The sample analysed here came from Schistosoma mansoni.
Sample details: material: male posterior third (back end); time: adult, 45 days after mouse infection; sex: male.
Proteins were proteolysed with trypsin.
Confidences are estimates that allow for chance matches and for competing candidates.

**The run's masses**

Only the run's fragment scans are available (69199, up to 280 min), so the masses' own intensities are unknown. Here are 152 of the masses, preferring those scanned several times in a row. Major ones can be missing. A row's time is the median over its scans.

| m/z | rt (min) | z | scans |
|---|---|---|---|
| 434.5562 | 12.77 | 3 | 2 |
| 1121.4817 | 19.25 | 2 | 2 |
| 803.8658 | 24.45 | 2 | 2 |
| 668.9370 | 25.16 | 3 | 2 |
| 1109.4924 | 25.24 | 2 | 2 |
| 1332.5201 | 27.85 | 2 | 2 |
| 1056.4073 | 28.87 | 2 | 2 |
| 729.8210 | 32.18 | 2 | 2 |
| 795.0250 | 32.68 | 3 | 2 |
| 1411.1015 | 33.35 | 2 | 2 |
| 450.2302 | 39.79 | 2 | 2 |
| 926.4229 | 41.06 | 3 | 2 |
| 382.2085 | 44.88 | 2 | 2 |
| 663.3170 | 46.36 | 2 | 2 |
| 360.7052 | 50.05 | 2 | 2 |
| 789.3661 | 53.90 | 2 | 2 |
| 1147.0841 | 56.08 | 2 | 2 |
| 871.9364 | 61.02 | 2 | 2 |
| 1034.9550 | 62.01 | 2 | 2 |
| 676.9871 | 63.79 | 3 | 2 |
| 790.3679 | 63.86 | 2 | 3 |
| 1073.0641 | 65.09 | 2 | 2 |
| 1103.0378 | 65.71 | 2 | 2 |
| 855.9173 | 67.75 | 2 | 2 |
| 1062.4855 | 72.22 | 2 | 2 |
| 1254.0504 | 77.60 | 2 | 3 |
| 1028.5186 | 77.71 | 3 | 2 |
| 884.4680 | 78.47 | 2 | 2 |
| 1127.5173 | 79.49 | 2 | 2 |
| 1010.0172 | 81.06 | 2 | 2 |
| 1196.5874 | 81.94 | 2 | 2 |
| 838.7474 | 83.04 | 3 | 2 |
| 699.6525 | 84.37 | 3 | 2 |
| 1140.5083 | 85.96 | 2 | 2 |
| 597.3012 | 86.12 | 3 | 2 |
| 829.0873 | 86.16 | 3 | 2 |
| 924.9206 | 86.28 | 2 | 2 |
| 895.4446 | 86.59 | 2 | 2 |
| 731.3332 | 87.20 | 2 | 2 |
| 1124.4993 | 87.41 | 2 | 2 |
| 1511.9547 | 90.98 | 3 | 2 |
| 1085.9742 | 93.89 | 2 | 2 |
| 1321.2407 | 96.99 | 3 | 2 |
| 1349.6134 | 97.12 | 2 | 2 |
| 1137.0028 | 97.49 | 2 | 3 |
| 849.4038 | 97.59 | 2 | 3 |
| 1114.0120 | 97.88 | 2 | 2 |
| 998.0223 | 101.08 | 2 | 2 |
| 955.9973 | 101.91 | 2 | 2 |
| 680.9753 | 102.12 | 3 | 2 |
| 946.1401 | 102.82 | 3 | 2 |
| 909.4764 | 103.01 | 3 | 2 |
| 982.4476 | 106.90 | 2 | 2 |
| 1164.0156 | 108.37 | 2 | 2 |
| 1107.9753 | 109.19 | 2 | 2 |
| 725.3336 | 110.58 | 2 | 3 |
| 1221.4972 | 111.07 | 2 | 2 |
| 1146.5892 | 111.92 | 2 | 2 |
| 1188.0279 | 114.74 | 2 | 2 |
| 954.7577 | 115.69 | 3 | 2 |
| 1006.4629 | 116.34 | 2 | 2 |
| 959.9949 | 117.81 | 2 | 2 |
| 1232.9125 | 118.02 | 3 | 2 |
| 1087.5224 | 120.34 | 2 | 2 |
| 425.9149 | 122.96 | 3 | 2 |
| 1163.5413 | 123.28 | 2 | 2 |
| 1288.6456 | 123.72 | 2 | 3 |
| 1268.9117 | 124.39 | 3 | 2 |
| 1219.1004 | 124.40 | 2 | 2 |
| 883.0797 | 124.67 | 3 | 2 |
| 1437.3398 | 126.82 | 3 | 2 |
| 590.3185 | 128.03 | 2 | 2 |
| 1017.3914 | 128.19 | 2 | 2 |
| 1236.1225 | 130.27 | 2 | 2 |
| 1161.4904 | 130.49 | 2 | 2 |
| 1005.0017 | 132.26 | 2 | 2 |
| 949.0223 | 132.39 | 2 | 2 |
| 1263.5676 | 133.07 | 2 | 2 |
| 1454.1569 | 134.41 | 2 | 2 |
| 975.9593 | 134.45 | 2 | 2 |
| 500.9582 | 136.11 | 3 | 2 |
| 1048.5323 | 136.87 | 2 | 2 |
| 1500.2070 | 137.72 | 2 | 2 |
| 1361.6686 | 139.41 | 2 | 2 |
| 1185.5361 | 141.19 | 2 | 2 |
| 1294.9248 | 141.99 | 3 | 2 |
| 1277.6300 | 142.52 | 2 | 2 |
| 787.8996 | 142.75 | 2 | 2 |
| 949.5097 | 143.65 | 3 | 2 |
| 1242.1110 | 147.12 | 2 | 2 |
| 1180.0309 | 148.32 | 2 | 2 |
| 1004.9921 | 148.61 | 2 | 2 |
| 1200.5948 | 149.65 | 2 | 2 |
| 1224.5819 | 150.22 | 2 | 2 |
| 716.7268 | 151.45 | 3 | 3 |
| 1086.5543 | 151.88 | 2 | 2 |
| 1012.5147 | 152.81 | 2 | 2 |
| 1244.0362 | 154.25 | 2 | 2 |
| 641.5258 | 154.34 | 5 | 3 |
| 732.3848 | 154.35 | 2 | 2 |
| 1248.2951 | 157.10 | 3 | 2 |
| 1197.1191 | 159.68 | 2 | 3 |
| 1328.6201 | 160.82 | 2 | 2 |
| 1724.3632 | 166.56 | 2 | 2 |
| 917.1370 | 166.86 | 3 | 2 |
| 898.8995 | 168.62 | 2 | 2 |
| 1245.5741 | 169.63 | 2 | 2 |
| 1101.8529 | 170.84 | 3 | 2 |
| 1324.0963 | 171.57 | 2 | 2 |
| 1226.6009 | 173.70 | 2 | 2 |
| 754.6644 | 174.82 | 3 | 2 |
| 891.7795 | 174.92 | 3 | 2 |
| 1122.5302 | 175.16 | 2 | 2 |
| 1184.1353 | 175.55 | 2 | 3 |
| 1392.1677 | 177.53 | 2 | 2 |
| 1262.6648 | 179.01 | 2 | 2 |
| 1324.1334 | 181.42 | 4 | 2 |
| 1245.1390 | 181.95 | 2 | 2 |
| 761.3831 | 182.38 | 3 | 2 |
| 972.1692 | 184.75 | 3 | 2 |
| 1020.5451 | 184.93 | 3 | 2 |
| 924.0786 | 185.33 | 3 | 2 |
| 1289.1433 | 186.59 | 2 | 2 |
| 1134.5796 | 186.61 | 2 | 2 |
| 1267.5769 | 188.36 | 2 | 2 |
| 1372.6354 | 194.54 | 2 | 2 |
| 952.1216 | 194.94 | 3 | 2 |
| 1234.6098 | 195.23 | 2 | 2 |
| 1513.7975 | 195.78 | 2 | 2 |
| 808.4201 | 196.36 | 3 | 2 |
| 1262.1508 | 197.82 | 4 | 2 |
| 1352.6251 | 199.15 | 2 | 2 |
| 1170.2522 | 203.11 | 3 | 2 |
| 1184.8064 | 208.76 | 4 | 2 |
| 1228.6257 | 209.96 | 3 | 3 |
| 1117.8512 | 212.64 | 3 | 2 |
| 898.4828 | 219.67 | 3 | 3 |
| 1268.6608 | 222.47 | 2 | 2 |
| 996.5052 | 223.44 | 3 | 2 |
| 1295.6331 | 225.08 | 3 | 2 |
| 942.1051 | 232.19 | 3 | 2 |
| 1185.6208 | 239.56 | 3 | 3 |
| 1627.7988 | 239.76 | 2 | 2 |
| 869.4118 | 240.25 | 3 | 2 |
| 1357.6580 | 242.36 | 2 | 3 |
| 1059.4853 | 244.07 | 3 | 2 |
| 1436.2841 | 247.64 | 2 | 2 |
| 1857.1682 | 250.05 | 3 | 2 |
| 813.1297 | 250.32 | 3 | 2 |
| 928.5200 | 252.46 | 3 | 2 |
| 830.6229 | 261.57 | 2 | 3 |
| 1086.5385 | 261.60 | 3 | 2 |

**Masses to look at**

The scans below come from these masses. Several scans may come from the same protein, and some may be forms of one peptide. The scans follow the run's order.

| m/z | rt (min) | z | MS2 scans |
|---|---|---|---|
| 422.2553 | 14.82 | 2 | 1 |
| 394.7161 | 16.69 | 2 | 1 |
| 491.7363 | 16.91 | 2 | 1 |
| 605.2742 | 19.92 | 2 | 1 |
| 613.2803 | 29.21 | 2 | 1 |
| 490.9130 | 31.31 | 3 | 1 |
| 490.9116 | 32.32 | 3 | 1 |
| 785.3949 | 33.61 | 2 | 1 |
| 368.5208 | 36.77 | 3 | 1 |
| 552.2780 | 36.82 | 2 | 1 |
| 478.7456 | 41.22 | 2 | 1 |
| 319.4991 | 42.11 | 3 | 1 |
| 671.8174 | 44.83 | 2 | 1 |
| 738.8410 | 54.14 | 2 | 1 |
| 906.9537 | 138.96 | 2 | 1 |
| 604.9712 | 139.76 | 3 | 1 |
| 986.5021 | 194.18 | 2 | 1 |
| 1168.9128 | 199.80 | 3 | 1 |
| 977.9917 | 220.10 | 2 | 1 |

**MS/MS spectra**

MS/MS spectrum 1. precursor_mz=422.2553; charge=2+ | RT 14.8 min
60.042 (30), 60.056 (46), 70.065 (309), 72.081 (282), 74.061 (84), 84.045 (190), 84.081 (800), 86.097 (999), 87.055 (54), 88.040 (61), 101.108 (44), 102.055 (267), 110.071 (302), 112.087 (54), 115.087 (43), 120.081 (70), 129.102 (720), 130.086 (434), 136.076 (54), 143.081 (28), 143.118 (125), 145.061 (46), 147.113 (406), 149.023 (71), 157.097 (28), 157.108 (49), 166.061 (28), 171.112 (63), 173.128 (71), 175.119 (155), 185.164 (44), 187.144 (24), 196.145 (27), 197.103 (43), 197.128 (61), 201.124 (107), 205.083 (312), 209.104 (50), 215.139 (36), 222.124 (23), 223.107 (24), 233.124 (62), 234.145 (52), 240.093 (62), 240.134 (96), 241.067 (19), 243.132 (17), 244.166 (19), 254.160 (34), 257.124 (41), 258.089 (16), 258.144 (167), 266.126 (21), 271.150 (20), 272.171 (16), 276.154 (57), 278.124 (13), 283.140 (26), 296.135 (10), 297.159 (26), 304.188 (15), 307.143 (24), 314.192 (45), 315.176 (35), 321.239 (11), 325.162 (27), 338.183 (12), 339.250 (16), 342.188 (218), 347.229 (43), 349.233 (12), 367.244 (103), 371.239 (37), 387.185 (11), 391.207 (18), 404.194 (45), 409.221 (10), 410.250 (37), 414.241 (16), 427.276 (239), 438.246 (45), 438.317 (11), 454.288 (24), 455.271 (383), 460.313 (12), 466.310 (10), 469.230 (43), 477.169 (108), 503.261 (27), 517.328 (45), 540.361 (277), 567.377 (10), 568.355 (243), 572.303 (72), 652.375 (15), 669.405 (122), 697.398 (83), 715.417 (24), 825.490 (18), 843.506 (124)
Best candidate: RNAILEK 0.98
Fragment annotation: y1 = 147.113 | y2 = 276.154 | b2 = 271.150 | b3 = 342.188 | b4 = 455.271 | b5 = 568.355 | b6 = 697.398 | y1-H2O = 129.102 | y1-NH3 = 130.086 | y2-H2O = 258.144 | b3-NH3 = 325.162 | b4-NH3 = 438.246 | a3 = 314.192 | a4 = 427.276 | a5 = 540.361 | a6 = 669.405 | precursor = 843.506 | Imm-E-H2O = 84.045 | Imm-K-NH3 = 84.081 | Imm-L/I = 86.097 | Imm-N = 87.055 | Imm-K = 101.108 | Imm-E = 102.055 | Imm-R-NH3 = 112.087

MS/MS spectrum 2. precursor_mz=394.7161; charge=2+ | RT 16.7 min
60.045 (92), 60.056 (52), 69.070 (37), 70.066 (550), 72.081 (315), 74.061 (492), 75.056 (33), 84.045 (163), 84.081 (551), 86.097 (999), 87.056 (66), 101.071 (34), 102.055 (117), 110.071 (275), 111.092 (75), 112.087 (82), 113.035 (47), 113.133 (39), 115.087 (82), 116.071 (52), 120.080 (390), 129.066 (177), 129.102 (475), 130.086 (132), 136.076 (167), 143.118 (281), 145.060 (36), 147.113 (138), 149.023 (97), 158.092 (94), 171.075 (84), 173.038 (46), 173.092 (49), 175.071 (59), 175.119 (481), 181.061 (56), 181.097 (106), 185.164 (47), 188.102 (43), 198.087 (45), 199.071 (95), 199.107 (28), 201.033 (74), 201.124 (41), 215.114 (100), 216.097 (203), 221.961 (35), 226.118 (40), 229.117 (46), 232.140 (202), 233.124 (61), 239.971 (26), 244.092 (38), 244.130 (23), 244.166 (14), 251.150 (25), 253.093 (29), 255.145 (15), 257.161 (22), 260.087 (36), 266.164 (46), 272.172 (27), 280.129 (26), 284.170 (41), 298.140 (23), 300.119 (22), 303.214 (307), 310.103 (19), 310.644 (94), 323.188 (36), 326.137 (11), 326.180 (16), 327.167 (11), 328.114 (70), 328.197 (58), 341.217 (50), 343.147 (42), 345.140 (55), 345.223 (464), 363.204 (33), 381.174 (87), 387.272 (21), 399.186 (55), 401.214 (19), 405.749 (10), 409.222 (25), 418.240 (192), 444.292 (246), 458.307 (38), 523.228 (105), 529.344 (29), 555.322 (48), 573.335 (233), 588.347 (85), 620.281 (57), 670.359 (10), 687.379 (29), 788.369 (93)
Best candidate: TNEVIGR 0.99
Fragment annotation: y1 = 175.119 | y2 = 232.140 | y3 = 345.223 | y4 = 444.292 | y5 = 573.335 | y6 = 687.379 | b2 = 216.097 | b3 = 345.140 | y1-NH3 = 158.092 | y2-NH3 = 215.114 | y3-NH3 = 328.197 | y5-H2O = 555.322 | b2-H2O = 198.087 | b2-NH3 = 199.071 | b3-NH3 = 328.114 | a1 = 74.061 | a2 = 188.102 | Imm-V = 72.081 | Imm-E-H2O = 84.045 | Imm-L/I = 86.097 | Imm-N = 87.056 | Imm-E = 102.055 | Imm-R-NH3 = 112.087

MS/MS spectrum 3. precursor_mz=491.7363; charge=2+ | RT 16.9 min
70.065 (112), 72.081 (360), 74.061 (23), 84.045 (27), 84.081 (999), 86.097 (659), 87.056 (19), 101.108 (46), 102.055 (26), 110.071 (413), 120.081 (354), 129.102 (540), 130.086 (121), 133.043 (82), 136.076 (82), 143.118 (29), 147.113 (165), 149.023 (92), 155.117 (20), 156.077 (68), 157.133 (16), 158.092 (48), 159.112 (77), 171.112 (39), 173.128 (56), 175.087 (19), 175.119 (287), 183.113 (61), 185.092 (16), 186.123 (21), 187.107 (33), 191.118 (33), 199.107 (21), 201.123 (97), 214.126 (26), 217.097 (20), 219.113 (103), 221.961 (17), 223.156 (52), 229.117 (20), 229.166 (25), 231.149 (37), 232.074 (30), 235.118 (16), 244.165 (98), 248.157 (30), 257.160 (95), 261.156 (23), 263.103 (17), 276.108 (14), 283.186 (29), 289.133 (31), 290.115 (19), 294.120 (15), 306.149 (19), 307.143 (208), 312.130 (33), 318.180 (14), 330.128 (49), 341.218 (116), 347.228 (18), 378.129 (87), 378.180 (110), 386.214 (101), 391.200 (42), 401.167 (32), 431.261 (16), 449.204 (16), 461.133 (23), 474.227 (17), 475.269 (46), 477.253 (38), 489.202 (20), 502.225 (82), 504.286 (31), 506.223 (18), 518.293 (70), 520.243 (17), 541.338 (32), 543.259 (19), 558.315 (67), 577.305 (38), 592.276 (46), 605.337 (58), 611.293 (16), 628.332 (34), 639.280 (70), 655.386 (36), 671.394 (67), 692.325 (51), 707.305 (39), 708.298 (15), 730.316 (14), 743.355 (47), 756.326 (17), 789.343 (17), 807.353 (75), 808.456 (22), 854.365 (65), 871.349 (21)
Best candidate: KFDDVAC[Carbamidomethyl]K 0.99
Fragment annotation: y1 = 147.113 | y2 = 307.143 | y3 = 378.180 | y4 = 477.253 | y5 = 592.276 | y6 = 707.305 | y7 = 854.365 | b3 = 391.200 | b4 = 506.223 | y1-H2O = 129.102 | y1-NH3 = 130.086 | y2-H2O = 289.133 | y2-NH3 = 290.115 | b4-NH3 = 489.202 | a1 = 101.108 | internal DDV = 330.128 | internal FDD = 378.129 | internal DDVA = 401.167 | Imm-V = 72.081 | Imm-K-NH3 = 84.081 | Imm-F = 120.081 | Imm-C(cam) = 133.043

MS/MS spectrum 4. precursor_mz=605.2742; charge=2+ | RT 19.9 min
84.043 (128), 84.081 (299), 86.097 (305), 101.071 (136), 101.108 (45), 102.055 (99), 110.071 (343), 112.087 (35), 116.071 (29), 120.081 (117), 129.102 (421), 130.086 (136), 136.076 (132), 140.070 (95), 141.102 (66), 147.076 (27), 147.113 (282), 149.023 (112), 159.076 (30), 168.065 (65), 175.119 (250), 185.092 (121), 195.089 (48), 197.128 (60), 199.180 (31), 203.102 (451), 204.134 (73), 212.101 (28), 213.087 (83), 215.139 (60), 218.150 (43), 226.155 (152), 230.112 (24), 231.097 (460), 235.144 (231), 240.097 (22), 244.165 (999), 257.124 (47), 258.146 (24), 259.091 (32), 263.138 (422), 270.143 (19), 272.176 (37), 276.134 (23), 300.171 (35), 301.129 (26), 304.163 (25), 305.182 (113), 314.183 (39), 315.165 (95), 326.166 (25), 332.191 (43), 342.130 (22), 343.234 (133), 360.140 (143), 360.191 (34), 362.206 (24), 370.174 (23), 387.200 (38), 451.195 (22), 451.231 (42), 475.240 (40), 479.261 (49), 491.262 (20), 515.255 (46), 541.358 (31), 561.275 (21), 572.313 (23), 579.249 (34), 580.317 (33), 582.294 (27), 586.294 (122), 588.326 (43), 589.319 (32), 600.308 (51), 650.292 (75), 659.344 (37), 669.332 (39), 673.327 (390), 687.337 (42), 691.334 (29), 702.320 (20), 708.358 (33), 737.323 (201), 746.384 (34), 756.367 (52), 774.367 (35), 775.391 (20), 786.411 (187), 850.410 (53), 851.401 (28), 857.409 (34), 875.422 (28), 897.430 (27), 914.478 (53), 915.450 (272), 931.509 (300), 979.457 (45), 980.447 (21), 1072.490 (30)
Best candidate: TEELSAQM[Oxidation]ER 0.99
Fragment annotation: y1 = 175.119 | y2 = 304.163 | y3 = 451.195 | y4 = 579.249 | y5 = 650.292 | y6 = 737.323 | y7 = 850.410 | y8 = 979.457 | b2 = 231.097 | b3 = 360.140 | y3-CH4SO = 387.200 | y4-CH4SO = 515.255 | y5-CH4SO = 586.294 | y6-CH4SO = 673.327 | y7-CH4SO = 786.411 | y8-CH4SO = 915.450 | b2-H2O = 213.087 | b3-H2O = 342.130 | a2 = 203.102 | Imm-E-H2O = 84.043 | Imm-L/I = 86.097 | Imm-Q = 101.071 | Imm-E = 102.055 | Imm-R-NH3 = 112.087

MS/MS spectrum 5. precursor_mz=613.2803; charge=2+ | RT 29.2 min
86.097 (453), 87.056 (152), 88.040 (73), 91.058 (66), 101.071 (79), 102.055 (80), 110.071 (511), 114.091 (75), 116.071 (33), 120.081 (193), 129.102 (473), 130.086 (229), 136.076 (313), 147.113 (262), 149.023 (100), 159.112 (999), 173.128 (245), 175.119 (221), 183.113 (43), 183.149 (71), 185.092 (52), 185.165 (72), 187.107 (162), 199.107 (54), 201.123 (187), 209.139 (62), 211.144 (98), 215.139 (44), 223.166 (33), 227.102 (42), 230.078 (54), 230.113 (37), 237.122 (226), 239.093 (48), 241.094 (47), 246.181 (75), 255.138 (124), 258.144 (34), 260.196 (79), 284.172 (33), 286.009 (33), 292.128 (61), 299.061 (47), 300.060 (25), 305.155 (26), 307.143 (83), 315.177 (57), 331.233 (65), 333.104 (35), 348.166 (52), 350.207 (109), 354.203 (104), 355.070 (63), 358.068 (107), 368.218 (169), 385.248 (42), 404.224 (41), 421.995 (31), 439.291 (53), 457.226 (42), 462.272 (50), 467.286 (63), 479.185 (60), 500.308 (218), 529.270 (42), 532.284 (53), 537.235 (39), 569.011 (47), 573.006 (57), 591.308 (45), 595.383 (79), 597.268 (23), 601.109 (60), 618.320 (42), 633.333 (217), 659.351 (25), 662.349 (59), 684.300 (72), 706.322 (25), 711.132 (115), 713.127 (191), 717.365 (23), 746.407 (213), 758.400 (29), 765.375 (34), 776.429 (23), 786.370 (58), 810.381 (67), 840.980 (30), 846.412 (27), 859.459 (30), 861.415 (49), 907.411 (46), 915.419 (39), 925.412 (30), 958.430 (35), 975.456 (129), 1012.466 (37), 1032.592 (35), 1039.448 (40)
Best candidate: SVNDSNM[Oxidation]MALK 0.95
Fragment annotation: y1 = 147.113 | y2 = 260.196 | y3 = 331.233 | y4 = 462.272 | y5^2 = 305.155 | y7 = 810.381 | y8 = 925.412 | y9 = 1039.448 | b2 = 187.107 | y1-H2O = 129.102 | y1-NH3 = 130.086 | y6-CH4SO = 659.351 | y6-NH3 = 706.322 | y8-CH4SO = 861.415 | y9-CH4SO = 975.456 | a2 = 159.112 | Imm-L/I = 86.097 | Imm-N = 87.056 | Imm-D = 88.040

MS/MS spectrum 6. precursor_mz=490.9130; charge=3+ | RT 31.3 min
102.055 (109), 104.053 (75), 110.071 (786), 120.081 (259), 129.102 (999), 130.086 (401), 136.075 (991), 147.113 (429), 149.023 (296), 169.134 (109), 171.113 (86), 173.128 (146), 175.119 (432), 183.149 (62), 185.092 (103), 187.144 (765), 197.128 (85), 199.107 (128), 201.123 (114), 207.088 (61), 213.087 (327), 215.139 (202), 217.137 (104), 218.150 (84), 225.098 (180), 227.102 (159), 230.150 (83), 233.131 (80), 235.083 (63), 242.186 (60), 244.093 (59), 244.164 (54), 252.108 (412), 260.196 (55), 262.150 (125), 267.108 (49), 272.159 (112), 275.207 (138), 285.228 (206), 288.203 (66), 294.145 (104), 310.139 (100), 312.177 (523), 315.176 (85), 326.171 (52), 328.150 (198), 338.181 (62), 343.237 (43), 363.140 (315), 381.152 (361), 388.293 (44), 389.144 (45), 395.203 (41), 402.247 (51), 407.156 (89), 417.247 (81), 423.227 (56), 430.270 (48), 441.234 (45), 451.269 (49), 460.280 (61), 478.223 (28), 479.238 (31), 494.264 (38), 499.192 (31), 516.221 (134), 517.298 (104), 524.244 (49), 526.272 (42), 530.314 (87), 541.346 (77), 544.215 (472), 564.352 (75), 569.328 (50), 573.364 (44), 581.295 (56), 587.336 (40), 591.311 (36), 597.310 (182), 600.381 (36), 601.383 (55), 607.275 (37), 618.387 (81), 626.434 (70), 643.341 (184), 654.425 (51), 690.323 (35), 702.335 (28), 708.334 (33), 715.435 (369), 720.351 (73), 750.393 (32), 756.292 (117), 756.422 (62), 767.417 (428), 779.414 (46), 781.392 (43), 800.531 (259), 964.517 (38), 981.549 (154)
Best candidate: HNEYPDPETLKK 0.99
Fragment annotation: y1 = 147.113 | y2 = 275.207 | y3 = 388.293 | y5 = 618.387 | y6 = 715.435 | b2 = 252.108 | b3 = 381.152 | b4 = 544.215 | b6 = 756.292 | y1-H2O = 129.102 | y1-NH3 = 130.086 | b2-NH3 = 235.083 | b3-H2O = 363.140 | a4 = 516.221 | internal PDP = 310.139 | internal PET = 328.150 | internal NEY-H2O = 389.144 | internal NEY = 407.156 | internal PETL = 441.234 | internal PETLK = 569.328 | Imm-E = 102.055 | Imm-H = 110.071 | Imm-Y = 136.075

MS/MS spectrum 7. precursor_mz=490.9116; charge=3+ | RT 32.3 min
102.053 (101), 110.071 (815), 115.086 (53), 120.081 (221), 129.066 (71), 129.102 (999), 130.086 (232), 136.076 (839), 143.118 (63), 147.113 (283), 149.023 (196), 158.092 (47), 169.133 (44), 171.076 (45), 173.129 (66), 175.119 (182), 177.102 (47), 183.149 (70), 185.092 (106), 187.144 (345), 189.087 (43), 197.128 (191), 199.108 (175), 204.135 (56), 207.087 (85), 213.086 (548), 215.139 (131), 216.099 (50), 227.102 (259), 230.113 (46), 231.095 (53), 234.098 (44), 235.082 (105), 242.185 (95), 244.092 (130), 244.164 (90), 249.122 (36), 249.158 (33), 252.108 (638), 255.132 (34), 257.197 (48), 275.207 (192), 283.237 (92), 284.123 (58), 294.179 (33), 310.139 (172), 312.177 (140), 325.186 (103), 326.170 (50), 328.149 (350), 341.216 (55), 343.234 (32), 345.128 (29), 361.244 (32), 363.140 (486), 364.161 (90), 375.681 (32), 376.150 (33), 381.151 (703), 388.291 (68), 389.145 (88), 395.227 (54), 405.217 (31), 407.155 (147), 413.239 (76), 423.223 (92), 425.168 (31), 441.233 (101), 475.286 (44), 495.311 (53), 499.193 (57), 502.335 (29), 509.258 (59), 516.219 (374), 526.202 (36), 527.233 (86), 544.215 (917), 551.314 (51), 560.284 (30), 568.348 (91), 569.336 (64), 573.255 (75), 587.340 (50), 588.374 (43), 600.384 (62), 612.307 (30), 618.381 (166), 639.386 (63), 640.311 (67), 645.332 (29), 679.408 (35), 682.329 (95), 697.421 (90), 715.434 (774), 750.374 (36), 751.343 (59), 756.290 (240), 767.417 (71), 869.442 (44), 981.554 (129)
Same precursor as scan 6. Shared peaks include that scan's b3, b4, b6, y1, y2, y3, y5 and y6.
Best candidate: HNEYPDPETLKK 0.99
Fragment annotation: y1 = 147.113 | y2 = 275.207 | y3 = 388.291 | y5 = 618.381 | y6 = 715.434 | b2 = 252.108 | b3 = 381.151 | b4 = 544.215 | b6 = 756.290 | y1-H2O = 129.102 | y1-NH3 = 130.086 | y2-H2O = 257.197 | y6-H2O = 697.421 | b2-H2O = 234.098 | b2-NH3 = 235.082 | b3-H2O = 363.140 | b4-H2O = 526.202 | a4 = 516.219 | internal PD-CO = 185.092 | internal TL-CO = 187.144 | internal TL-H2O = 197.128 | internal PE-CO = 199.108 | internal PD = 213.086 | internal TL = 215.139 | internal NE-CO = 216.099 | internal PE = 227.102 | internal ET = 231.095 | internal LK = 242.185 | internal NE = 244.092 | internal PDP = 310.139 | internal PET = 328.149 | internal TLK = 343.234 | internal YPD = 376.150 | internal NEY-H2O = 389.145 | internal NEY = 407.155 | internal PETL = 441.233 | Imm-H = 110.071 | Imm-Y = 136.076

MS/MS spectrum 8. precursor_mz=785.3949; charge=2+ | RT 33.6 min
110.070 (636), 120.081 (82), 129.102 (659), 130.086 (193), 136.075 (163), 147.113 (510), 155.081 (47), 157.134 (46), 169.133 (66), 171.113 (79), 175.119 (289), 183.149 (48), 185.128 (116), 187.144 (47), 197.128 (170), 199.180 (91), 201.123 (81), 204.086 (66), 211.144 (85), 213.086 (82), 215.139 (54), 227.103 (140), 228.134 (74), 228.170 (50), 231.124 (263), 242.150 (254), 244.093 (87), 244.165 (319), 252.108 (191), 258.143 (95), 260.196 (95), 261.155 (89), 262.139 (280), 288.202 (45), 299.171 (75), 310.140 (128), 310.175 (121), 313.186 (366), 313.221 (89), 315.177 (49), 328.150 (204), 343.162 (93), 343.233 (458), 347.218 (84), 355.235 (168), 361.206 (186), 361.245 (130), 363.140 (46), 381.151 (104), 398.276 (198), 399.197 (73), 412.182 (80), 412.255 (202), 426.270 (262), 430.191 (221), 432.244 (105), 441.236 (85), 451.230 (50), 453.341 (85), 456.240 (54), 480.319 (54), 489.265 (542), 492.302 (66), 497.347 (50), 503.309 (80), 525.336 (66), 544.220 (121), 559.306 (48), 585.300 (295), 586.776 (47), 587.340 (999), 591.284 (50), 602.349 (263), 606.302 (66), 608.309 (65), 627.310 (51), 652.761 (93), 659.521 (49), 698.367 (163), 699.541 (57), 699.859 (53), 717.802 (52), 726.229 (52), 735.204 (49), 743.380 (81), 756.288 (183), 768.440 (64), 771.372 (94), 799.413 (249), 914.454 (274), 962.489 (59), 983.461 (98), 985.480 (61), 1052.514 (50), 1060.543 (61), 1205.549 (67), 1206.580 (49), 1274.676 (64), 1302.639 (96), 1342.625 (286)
Best candidate: VKHNEYPDPETLK 0.99
Fragment annotation: y1 = 147.113 | y2 = 260.196 | y3 = 361.245 | y5 = 587.340 | y7 = 799.413 | y8 = 962.489 | y10 = 1205.549 | y11 = 1342.625 | b2 = 228.170 | b5 = 608.309 | b6 = 771.372 | b8 = 983.461 | y1-H2O = 129.102 | y1-NH3 = 130.086 | y3-H2O = 343.233 | b2-NH3 = 211.144 | b3-H2O = 347.218 | b5-NH3 = 591.284 | a6 = 743.380 | internal PDP = 310.140 | internal PET = 328.150 | internal HNE-H2O = 363.140 | internal HNE = 381.151 | internal PETL = 441.236 | Imm-H = 110.070 | Imm-Y = 136.075

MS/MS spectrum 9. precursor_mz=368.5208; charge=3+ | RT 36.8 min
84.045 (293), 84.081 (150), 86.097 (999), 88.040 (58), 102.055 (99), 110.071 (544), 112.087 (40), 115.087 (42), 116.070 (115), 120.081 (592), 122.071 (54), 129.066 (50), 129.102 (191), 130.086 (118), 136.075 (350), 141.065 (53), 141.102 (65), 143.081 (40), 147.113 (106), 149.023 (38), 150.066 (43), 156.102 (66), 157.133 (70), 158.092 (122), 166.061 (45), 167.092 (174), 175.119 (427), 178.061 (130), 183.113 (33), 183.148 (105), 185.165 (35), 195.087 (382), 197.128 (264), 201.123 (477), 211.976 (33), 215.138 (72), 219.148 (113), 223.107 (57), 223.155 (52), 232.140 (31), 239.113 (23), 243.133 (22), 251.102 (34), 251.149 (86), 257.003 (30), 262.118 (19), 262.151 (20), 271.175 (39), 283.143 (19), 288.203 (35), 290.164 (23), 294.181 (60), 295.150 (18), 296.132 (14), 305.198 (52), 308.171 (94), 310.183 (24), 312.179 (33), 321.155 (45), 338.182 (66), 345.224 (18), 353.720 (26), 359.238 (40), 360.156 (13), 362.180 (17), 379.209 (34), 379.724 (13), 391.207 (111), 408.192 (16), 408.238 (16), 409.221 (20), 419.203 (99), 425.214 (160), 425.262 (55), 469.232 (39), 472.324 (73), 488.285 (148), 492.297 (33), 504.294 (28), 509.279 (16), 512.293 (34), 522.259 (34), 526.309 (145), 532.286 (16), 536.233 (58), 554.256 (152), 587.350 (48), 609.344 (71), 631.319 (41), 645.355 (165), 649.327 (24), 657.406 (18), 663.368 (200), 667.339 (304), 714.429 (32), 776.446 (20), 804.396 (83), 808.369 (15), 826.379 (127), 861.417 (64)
Best candidate: ELGHLESYR 0.99
Fragment annotation: y1 = 175.119 | y2 = 338.182 | y3 = 425.214 | y4 = 554.256 | y5 = 667.339 | y6 = 804.396 | y7 = 861.417 | b2 = 243.133 | y1-NH3 = 158.092 | y2-NH3 = 321.155 | y5-H2O = 649.327 | b4-H2O = 419.203 | b5-H2O = 532.286 | a1 = 102.055 | a2 = 215.138 | internal LGH = 308.171 | Imm-E-H2O = 84.045 | Imm-L/I = 86.097 | Imm-H = 110.071 | Imm-R-NH3 = 112.087 | Imm-Y = 136.075

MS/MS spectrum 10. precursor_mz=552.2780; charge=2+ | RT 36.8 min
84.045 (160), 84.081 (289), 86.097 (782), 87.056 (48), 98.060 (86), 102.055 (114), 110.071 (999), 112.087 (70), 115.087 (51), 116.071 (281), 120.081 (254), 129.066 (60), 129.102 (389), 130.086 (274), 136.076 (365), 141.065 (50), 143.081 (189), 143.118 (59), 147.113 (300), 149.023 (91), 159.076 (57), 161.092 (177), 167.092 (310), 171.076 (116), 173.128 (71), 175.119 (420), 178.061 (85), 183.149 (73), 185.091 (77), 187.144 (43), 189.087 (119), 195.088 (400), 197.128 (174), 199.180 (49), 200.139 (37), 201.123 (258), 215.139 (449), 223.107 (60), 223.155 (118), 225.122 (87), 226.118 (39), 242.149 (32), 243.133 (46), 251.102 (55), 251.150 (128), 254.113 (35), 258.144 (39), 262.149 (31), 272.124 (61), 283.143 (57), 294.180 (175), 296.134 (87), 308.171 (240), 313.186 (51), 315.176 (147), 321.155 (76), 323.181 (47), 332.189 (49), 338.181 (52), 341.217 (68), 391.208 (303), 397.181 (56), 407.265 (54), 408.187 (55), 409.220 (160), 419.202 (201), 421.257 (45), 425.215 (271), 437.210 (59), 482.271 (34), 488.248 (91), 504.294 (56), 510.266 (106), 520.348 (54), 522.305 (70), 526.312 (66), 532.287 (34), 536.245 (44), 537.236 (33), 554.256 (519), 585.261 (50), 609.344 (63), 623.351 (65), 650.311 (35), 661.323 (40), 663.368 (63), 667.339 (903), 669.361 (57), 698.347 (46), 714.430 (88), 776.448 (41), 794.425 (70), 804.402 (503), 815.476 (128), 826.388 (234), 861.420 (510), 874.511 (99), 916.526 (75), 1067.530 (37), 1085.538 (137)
Same neutral mass as scan 9, in a different charge state and at about the same time. Recurring here: that scan's b2, y1, y2, y3, y4, y5, y6 and y7.
Best candidate: ELGHLESYR 0.99
Fragment annotation: y1 = 175.119 | y2 = 338.181 | y3 = 425.215 | y4 = 554.256 | y5 = 667.339 | y6 = 804.402 | y7 = 861.420 | b2 = 243.133 | b4 = 437.210 | y2-NH3 = 321.155 | y3-NH3 = 408.187 | y4-H2O = 536.245 | y5-NH3 = 650.311 | b2-H2O = 225.122 | b4-H2O = 419.202 | b5-H2O = 532.287 | b6-H2O = 661.323 | a1 = 102.055 | a2 = 215.139 | a4 = 409.220 | internal GH-CO = 167.092 | internal GH = 195.088 | internal SY-CO = 223.107 | internal HL-CO = 223.155 | internal SY = 251.102 | internal HL = 251.150 | internal LGH = 308.171 | internal LGHL = 421.257 | Imm-E-H2O = 84.045 | Imm-L/I = 86.097 | Imm-H = 110.071 | Imm-R-NH3 = 112.087 | Imm-Y = 136.076
Probable co-eluting peptide: STTTGHLIFK/2 at m/z 552.81, with y1 = 147.113 | b2 = 189.087 | y2 = 294.180 | y3 = 407.265 | y4 = 520.348 | b6 = 585.261 | b7 = 698.347 | y6 = 714.430 | y7 = 815.476 | y8 = 916.526

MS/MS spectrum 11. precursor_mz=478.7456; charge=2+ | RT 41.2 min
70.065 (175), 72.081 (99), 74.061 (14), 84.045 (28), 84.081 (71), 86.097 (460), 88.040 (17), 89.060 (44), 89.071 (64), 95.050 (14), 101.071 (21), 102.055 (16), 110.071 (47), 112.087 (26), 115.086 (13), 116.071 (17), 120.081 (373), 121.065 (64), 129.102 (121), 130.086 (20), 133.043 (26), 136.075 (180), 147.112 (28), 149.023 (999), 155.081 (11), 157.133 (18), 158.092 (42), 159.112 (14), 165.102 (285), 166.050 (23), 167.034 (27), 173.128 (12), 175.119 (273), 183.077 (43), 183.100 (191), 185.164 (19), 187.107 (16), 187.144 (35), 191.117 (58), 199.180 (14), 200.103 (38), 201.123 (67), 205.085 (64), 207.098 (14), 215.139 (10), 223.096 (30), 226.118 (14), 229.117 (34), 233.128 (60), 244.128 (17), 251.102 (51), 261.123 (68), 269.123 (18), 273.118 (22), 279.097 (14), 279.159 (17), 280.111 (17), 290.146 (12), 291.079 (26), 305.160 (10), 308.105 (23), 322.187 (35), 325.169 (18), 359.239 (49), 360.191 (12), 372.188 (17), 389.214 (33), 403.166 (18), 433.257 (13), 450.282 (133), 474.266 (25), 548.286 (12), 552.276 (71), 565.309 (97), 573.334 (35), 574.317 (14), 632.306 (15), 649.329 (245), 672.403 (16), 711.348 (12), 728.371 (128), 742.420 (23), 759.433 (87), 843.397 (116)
Best candidate: LDYDKFR 0.99
Fragment annotation: y1 = 175.119 | y2 = 322.187 | y3 = 450.282 | y4 = 565.309 | y5 = 728.371 | y6 = 843.397 | b2 = 229.117 | y1-NH3 = 158.092 | y2-NH3 = 305.160 | y3-NH3 = 433.257 | y4-NH3 = 548.286 | y5-NH3 = 711.348 | a2 = 201.123 | Imm-K-NH3 = 84.081 | Imm-L/I = 86.097 | Imm-D = 88.040 | Imm-R-NH3 = 112.087 | Imm-F = 120.081 | Imm-Y = 136.075

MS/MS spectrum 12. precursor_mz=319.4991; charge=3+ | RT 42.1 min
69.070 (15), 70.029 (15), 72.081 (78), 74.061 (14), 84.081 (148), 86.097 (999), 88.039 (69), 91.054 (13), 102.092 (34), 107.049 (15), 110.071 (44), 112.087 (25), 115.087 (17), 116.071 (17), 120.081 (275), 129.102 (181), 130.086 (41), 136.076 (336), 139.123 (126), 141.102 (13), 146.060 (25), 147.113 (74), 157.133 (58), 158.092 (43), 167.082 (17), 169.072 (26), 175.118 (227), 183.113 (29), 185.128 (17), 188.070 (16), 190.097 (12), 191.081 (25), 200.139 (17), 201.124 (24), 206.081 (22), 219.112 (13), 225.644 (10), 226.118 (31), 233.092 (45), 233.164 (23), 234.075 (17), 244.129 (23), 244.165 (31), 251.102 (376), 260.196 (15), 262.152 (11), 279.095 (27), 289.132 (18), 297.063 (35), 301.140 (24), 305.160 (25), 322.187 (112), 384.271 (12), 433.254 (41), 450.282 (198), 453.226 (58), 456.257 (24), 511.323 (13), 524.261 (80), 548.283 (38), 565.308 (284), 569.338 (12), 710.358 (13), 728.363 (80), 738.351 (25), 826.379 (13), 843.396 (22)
The same neutral mass as scan 11, at another charge. Recurring here: scan 11's y1, y2, y3, y4 and y6.
Best candidate: LDYDKFR 0.99
Fragment annotation: y1 = 175.118 | y2 = 322.187 | y3 = 450.282 | y3^2 = 225.644 | y4 = 565.308 | y6 = 843.396 | y1-NH3 = 158.092 | y2-NH3 = 305.160 | y3-NH3 = 433.254 | y4-NH3 = 548.283 | y5-H2O = 710.358 | a2 = 201.124 | internal DK = 244.129 | internal DY-CO = 251.102 | internal DY = 279.095 | Imm-K-NH3 = 84.081 | Imm-L/I = 86.097 | Imm-D = 88.039 | Imm-R-NH3 = 112.087 | Imm-F = 120.081 | Imm-Y = 136.076

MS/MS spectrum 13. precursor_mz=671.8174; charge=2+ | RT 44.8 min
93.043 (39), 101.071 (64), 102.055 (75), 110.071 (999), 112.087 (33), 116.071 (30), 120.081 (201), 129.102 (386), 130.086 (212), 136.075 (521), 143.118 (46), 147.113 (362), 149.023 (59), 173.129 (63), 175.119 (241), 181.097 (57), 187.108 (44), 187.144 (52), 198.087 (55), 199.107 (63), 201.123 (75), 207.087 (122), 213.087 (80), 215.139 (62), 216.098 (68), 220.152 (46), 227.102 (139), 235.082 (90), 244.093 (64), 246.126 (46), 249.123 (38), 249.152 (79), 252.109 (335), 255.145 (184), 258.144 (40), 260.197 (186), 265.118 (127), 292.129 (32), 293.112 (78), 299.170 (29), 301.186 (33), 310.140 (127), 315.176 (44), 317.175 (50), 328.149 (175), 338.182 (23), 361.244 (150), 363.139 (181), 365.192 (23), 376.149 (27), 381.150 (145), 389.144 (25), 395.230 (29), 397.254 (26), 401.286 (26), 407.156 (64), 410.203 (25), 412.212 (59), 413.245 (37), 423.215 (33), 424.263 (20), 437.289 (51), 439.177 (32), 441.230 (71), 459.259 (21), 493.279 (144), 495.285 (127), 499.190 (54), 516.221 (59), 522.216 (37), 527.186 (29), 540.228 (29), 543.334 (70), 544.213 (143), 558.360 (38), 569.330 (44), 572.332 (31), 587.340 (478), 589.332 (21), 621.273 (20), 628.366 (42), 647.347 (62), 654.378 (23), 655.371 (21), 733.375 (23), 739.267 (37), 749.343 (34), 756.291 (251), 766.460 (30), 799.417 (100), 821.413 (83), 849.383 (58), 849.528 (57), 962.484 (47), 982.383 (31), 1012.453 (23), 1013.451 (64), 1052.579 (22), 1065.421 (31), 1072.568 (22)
Relative to scan 7, this peptide measures about 128.09 Da lighter. Recurring here: that scan's b2, b3, b4, b6 and y1. Shifted by that mass: scan 7's y3 to 260.197 (y2 here), y6 to 587.340 (y5 here).
Best candidate: HNEYPDPETLK 0.99
Fragment annotation: y1 = 147.113 | y2 = 260.197 | y3 = 361.244 | y5 = 587.340 | y7 = 799.417 | y8 = 962.484 | b2 = 252.109 | b3 = 381.150 | b4 = 544.213 | b6 = 756.291 | b8 = 982.383 | y1-H2O = 129.102 | y1-NH3 = 130.086 | y5-H2O = 569.330 | b2-NH3 = 235.082 | b3-H2O = 363.139 | b4-NH3 = 527.186 | b6-NH3 = 739.267 | b9-H2O = 1065.421 | a4 = 516.221 | internal TL-CO = 187.144 | internal PE-CO = 199.107 | internal PD = 213.087 | internal TL = 215.139 | internal NE-CO = 216.098 | internal PE = 227.102 | internal NE = 244.093 | internal EY-CO = 265.118 | internal EY = 293.112 | internal PDP = 310.140 | internal PET = 328.149 | internal YPD = 376.149 | internal NEY-H2O = 389.144 | internal NEY = 407.156 | internal PDPET = 540.228 | Imm-E = 102.055 | Imm-H = 110.071 | Imm-Y = 136.075

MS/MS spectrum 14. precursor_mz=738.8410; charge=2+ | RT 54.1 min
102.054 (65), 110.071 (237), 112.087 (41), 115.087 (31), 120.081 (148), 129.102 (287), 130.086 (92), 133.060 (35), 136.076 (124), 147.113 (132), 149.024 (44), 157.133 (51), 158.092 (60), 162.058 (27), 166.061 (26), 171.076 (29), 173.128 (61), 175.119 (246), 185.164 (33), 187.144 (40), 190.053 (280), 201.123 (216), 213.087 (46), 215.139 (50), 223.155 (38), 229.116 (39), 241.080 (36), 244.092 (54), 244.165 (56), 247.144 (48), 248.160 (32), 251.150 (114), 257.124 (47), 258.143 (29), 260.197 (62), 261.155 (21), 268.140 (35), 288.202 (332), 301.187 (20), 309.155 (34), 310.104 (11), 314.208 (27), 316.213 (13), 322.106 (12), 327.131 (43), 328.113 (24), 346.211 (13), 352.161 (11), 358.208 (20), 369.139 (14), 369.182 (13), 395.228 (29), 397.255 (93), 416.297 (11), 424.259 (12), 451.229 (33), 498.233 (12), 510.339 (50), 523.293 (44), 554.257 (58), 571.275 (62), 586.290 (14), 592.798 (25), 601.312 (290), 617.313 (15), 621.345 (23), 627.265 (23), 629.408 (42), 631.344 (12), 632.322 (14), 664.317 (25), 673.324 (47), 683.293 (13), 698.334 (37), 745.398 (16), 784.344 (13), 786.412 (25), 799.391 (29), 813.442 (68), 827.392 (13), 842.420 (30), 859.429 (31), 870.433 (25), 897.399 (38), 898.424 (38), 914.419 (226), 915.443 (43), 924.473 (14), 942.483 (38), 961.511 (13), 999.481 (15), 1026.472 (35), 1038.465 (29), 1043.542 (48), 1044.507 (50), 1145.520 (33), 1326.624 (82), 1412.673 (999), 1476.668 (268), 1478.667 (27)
Against scan 4, the neutral mass is about 267.13 Da heavier. Recurring here: scan 4's y1. Moved by the same mass: that scan's b2 to 498.233 (b4 here), b3 to 627.265 (b5 here).
Best candidate: [Gln->pyro-Glu]-QRTEELSAQM[Oxidation]ER 0.90
Fragment annotation: y1 = 175.119 | b2 = 268.140 | b3 = 369.182 | b4 = 498.233 | b5 = 627.265 | b7 = 827.392 | b8 = 898.424 | b9 = 1026.472 | y1-NH3 = 158.092 | y5-CH4SO = 586.290 | y6-CH4SO = 673.324 | y7-CH4SO = 786.412 | b3-NH3 = 352.161 | a7 = 799.391 | a8 = 870.433 | precursor = 1476.668 | Imm-E = 102.054 | Imm-R-NH3 = 112.087

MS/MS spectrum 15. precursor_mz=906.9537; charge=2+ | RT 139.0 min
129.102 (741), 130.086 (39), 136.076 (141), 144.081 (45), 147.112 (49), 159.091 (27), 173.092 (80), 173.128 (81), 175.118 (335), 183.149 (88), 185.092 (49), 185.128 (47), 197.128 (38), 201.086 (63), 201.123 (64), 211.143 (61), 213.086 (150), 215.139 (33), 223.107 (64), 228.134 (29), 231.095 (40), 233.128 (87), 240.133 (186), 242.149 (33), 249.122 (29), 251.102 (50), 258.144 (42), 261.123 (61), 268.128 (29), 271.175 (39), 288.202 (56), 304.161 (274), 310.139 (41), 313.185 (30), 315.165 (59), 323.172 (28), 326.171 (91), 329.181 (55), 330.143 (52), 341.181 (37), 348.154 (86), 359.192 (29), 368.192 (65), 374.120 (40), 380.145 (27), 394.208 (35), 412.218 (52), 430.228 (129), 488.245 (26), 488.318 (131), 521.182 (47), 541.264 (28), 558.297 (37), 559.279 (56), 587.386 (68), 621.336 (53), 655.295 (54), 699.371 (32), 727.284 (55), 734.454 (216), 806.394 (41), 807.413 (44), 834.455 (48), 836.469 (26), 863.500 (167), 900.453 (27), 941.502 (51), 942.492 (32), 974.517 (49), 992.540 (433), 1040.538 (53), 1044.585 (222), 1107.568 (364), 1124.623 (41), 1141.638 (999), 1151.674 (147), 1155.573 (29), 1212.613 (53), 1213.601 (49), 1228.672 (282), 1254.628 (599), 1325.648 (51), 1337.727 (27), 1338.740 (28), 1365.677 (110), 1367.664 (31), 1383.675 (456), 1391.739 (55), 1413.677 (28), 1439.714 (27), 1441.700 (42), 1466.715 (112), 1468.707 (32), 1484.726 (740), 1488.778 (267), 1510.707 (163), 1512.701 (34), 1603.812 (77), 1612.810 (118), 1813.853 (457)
Best candidate: AEKTEFDEEFVSLLR 0.99
Fragment annotation: y1 = 175.118 | y2 = 288.202 | y4 = 488.318 | y5 = 587.386 | y6 = 734.454 | y7 = 863.500 | y8 = 992.540 | y9 = 1107.568 | y10 = 1254.628 | y11 = 1383.675 | y12 = 1484.726 | y13 = 1612.810 | b2 = 201.086 | b3 = 329.181 | b4 = 430.228 | y2-NH3 = 271.175 | y11-H2O = 1365.677 | y12-H2O = 1466.715 | b4-H2O = 412.218 | b5-H2O = 541.264 | a2 = 173.092 | internal EKT-H2O = 341.181 | internal EKT = 359.192 | internal DEE = 374.120

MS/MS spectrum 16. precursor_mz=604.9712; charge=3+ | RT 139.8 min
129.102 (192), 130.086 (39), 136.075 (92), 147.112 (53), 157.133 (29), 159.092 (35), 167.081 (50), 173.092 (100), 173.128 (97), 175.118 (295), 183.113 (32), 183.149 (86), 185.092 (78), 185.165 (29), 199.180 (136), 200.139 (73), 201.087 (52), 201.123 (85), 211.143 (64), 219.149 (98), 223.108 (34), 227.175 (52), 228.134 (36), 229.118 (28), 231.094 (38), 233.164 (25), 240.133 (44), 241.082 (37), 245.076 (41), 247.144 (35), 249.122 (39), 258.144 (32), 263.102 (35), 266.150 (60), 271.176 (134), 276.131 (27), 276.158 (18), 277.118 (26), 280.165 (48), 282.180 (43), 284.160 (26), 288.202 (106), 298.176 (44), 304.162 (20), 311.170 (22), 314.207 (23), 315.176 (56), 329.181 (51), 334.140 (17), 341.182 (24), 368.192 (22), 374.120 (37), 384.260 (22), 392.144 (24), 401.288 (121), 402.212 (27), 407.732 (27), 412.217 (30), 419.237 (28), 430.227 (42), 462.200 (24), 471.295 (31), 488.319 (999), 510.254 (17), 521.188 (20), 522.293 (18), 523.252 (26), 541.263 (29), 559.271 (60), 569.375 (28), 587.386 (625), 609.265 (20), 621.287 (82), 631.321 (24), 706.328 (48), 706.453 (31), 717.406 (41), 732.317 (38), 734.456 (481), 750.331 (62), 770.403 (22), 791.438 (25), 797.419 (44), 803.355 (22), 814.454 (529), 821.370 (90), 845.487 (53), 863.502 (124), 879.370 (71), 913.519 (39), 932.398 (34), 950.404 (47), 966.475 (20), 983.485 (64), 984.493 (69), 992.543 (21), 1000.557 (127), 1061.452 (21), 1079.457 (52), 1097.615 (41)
Same neutral mass as scan 15, in a different charge state. Shared peaks include that scan's b4, y1, y2, y4, y5, y6, y7 and y8.
Best candidate: AEKTEFDEEFVSLLR 0.99
Fragment annotation: y1 = 175.118 | y2 = 288.202 | y3 = 401.288 | y4 = 488.319 | y5 = 587.386 | y6 = 734.456 | y7 = 863.502 | y8 = 992.543 | b2 = 201.087 | b3 = 329.181 | b4 = 430.227 | b5 = 559.271 | b6 = 706.328 | b7 = 821.370 | b8 = 950.404 | b9 = 1079.457 | y2-NH3 = 271.176 | y3-NH3 = 384.260 | y4-NH3 = 471.295 | y5-H2O = 569.375 | y7-H2O = 845.487 | b3-H2O = 311.170 | b4-H2O = 412.217 | b5-H2O = 541.263 | b7-H2O = 803.355 | b8-H2O = 932.398 | b9-H2O = 1061.452 | a2 = 173.092 | internal SL-CO = 173.128 | internal SL-H2O = 183.113 | internal LL-CO = 199.180 | internal SL = 201.123 | internal FV-CO = 219.149 | internal LL = 227.175 | internal EK-H2O = 240.133 | internal DE = 245.076 | internal FV = 247.144 | internal EF-CO = 249.122 | internal EK = 258.144 | internal FD = 263.102 | internal EF = 277.118 | internal SLL = 314.207 | internal DEE = 374.120 | internal EFD = 392.144 | internal EFDE = 521.188

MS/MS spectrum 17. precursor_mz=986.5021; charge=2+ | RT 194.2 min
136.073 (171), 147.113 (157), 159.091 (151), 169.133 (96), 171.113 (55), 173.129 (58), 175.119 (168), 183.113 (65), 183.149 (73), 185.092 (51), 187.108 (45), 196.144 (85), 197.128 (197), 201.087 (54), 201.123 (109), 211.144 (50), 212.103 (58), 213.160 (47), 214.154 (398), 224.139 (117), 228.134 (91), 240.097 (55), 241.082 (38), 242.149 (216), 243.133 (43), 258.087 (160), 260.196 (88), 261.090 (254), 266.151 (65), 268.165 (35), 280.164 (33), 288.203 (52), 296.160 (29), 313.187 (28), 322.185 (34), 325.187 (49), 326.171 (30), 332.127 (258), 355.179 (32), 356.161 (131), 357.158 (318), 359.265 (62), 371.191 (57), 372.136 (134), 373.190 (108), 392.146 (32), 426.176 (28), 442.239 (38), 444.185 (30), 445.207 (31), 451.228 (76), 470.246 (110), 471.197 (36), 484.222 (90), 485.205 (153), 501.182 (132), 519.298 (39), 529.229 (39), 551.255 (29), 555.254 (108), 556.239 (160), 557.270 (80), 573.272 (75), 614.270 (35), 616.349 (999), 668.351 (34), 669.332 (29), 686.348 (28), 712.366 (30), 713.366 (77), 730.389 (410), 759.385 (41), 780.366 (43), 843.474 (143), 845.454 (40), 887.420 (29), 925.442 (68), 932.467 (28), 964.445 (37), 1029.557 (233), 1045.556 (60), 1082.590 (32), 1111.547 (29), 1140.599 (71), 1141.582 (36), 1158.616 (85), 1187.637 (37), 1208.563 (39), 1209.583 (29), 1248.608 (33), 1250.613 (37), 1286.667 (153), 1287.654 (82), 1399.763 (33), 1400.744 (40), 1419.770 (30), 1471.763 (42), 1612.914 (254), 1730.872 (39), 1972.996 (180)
Best candidate: QIMEAIEQWINPC[Carbamidomethyl]VLK 0.99
Fragment annotation: y1 = 147.113 | y2 = 260.196 | y3 = 359.265 | y4 = 519.298 | y5 = 616.349 | y6 = 730.389 | y7 = 843.474 | y8 = 1029.557 | y10 = 1286.667 | y14 = 1730.872 | b2 = 242.149 | b3 = 373.190 | b5 = 573.272 | b6 = 686.348 | y6-NH3 = 713.366 | y9-NH3 = 1140.599 | b2-H2O = 224.139 | b3-H2O = 355.179 | b3-NH3 = 356.161 | b4-H2O = 484.222 | b4-NH3 = 485.205 | b5-H2O = 555.254 | b5-NH3 = 556.239 | b6-H2O = 668.351 | b6-NH3 = 669.332 | b8-H2O = 925.442 | a2 = 214.154 | internal EA = 201.087 | internal NP = 212.103 | internal VL = 213.160 | internal IN = 228.134 | internal IE = 243.133 | internal ME = 261.090 | internal INP = 325.187 | internal MEA = 332.127 | internal PC[Carbamidomethyl]V = 357.158 | internal IEQ = 371.191 | internal NPC[Carbamidomethyl] = 372.136 | internal EQW-H2O = 426.176 | internal EQW = 444.185 | internal PC[Carbamidomethyl]VL = 470.246 | internal IEQW = 557.270 | Imm-W = 159.091

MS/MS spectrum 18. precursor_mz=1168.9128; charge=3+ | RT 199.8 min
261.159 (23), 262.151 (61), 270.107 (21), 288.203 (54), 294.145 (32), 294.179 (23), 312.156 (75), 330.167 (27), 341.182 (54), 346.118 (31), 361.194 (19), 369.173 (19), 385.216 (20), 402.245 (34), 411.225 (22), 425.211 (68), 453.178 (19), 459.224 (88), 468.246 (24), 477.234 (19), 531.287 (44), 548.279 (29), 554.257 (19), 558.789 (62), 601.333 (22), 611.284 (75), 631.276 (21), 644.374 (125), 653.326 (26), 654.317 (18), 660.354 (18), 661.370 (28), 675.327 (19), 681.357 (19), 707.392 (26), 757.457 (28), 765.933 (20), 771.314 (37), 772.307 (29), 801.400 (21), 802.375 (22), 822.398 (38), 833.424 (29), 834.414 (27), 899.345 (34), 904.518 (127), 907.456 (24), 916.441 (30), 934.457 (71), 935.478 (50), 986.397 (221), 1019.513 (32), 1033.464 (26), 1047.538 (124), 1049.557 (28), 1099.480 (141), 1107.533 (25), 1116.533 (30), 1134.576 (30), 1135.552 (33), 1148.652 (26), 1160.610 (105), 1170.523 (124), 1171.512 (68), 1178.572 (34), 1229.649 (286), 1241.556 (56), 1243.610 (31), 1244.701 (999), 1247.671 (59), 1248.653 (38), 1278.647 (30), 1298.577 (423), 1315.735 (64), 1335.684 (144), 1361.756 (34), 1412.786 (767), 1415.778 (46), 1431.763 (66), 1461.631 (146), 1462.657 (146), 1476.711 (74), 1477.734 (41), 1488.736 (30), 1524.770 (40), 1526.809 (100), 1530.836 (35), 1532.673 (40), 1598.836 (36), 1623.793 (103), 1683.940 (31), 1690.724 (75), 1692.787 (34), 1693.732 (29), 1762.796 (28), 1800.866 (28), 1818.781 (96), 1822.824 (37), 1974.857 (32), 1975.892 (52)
Best candidate: LPAEHLGDTLLSIAVGVGAGTAYGAALSQC[Carbamidomethyl]GEYSR 0.99
Fragment annotation: y2 = 262.151 | y3 = 425.211 | y4 = 554.257 | y5 = 611.284 | y6 = 771.314 | y8 = 986.397 | y9 = 1099.480 | y10 = 1170.523 | y11 = 1241.556 | y12 = 1298.577 | y13 = 1461.631 | y14 = 1532.673 | y16 = 1690.724 | y18 = 1818.781 | b4 = 411.225 | b5 = 548.279 | b6 = 661.370 | b8 = 833.424 | b9 = 934.457 | b10 = 1047.538 | b11 = 1160.610 | b12 = 1247.671 | b14 = 1431.763 | b15 = 1530.836 | b15^2 = 765.933 | b9-H2O = 916.441 | b12-H2O = 1229.649 | b14-H2O^2 = 707.392 | internal DTL-H2O = 312.156 | internal DTL = 330.167 | internal QC[Carbamidomethyl]G = 346.118

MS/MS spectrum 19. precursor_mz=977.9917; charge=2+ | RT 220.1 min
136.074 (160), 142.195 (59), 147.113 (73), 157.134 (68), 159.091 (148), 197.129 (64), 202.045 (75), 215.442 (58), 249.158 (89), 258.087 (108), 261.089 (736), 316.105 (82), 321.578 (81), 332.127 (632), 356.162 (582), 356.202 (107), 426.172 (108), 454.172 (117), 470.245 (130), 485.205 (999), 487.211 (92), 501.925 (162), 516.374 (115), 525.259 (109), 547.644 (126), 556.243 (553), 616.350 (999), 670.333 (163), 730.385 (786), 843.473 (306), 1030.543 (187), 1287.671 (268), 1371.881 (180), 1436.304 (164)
Compared with scan 17, the neutral mass is about 17.02 Da lighter. Recurring here: scan 17's y1, y5, y6 and y7. Moved by the same mass: scan 17's b3 to 356.162, b5 to 556.243.
Best candidate: [Gln->pyro-Glu]-QIMEAIEQWINPC[Carbamidomethyl]VLK 0.90
Fragment annotation: y1 = 147.113 | y5 = 616.350 | y6 = 730.385 | y7 = 843.473 | b3 = 356.162 | b4 = 485.205 | b5 = 556.243 | a2 = 197.129 | internal ME = 261.089 | internal MEA = 332.127 | internal PC[Carbamidomethyl]VL = 470.245 | Imm-W = 159.091

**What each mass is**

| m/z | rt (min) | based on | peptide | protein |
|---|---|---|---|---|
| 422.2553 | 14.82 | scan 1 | RNAILEK | Putative endophilin B1 (A0A3Q0KS21) |
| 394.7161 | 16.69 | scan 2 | TNEVIGR | Putative endophilin B1 (A0A3Q0KS21) |
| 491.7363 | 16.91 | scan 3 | KFDDVAC[Carbamidomethyl]K | Putative endophilin B1 (A0A3Q0KS21) |
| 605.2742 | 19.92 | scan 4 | TEELSAQM[Oxidation]ER | Putative endophilin B1 (A0A3Q0KS21) |
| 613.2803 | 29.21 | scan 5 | SVNDSNM[Oxidation]MALK | Putative endophilin B1 (A0A3Q0KS21) |
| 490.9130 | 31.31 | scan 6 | HNEYPDPETLKK | Putative endophilin B1 (A0A3Q0KS21) |
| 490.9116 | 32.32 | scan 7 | HNEYPDPETLKK | Putative endophilin B1 (A0A3Q0KS21) |
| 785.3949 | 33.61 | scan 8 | VKHNEYPDPETLK | Putative endophilin B1 (A0A3Q0KS21) |
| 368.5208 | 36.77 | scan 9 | ELGHLESYR | Putative endophilin B1 (A0A3Q0KS21) |
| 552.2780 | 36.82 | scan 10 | ELGHLESYR | Putative endophilin B1 (A0A3Q0KS21) |
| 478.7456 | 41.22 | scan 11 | LDYDKFR | Putative endophilin B1 (A0A3Q0KS21) |
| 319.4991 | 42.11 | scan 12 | LDYDKFR | Putative endophilin B1 (A0A3Q0KS21) |
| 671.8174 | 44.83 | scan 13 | HNEYPDPETLK | Putative endophilin B1 (A0A3Q0KS21) |
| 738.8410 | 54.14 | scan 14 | [Gln->pyro-Glu]-QRTEELSAQM[Oxidation]ER | Putative endophilin B1 (A0A3Q0KS21) |
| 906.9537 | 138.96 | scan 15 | AEKTEFDEEFVSLLR | Putative endophilin B1 (A0A3Q0KS21) |
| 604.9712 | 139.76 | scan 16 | AEKTEFDEEFVSLLR | Putative endophilin B1 (A0A3Q0KS21) |
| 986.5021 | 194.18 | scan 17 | QIMEAIEQWINPC[Carbamidomethyl]VLK | Putative endophilin B1 (A0A3Q0KS21) |
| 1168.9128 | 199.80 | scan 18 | LPAEHLGDTLLSIAVGVGAGTAYGAALSQC[Carbamidomethyl]GEYSR | Putative endophilin B1 (A0A3Q0KS21) |
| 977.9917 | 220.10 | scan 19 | [Gln->pyro-Glu]-QIMEAIEQWINPC[Carbamidomethyl]VLK | Putative endophilin B1 (A0A3Q0KS21) |

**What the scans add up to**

- Scans 1, 2, 3, 4, 5, 6, 7, 8, 9, 10, 11, 12, 13, 14, 15, 16, 17, 18 and 19: 14 peptides of Putative endophilin B1 (A0A3Q0KS21). These scans cover residues 19-40, 51-74, 93-127, 136-142, 162-177, 180-193, 217-227 and 242-253 of its 255 residues.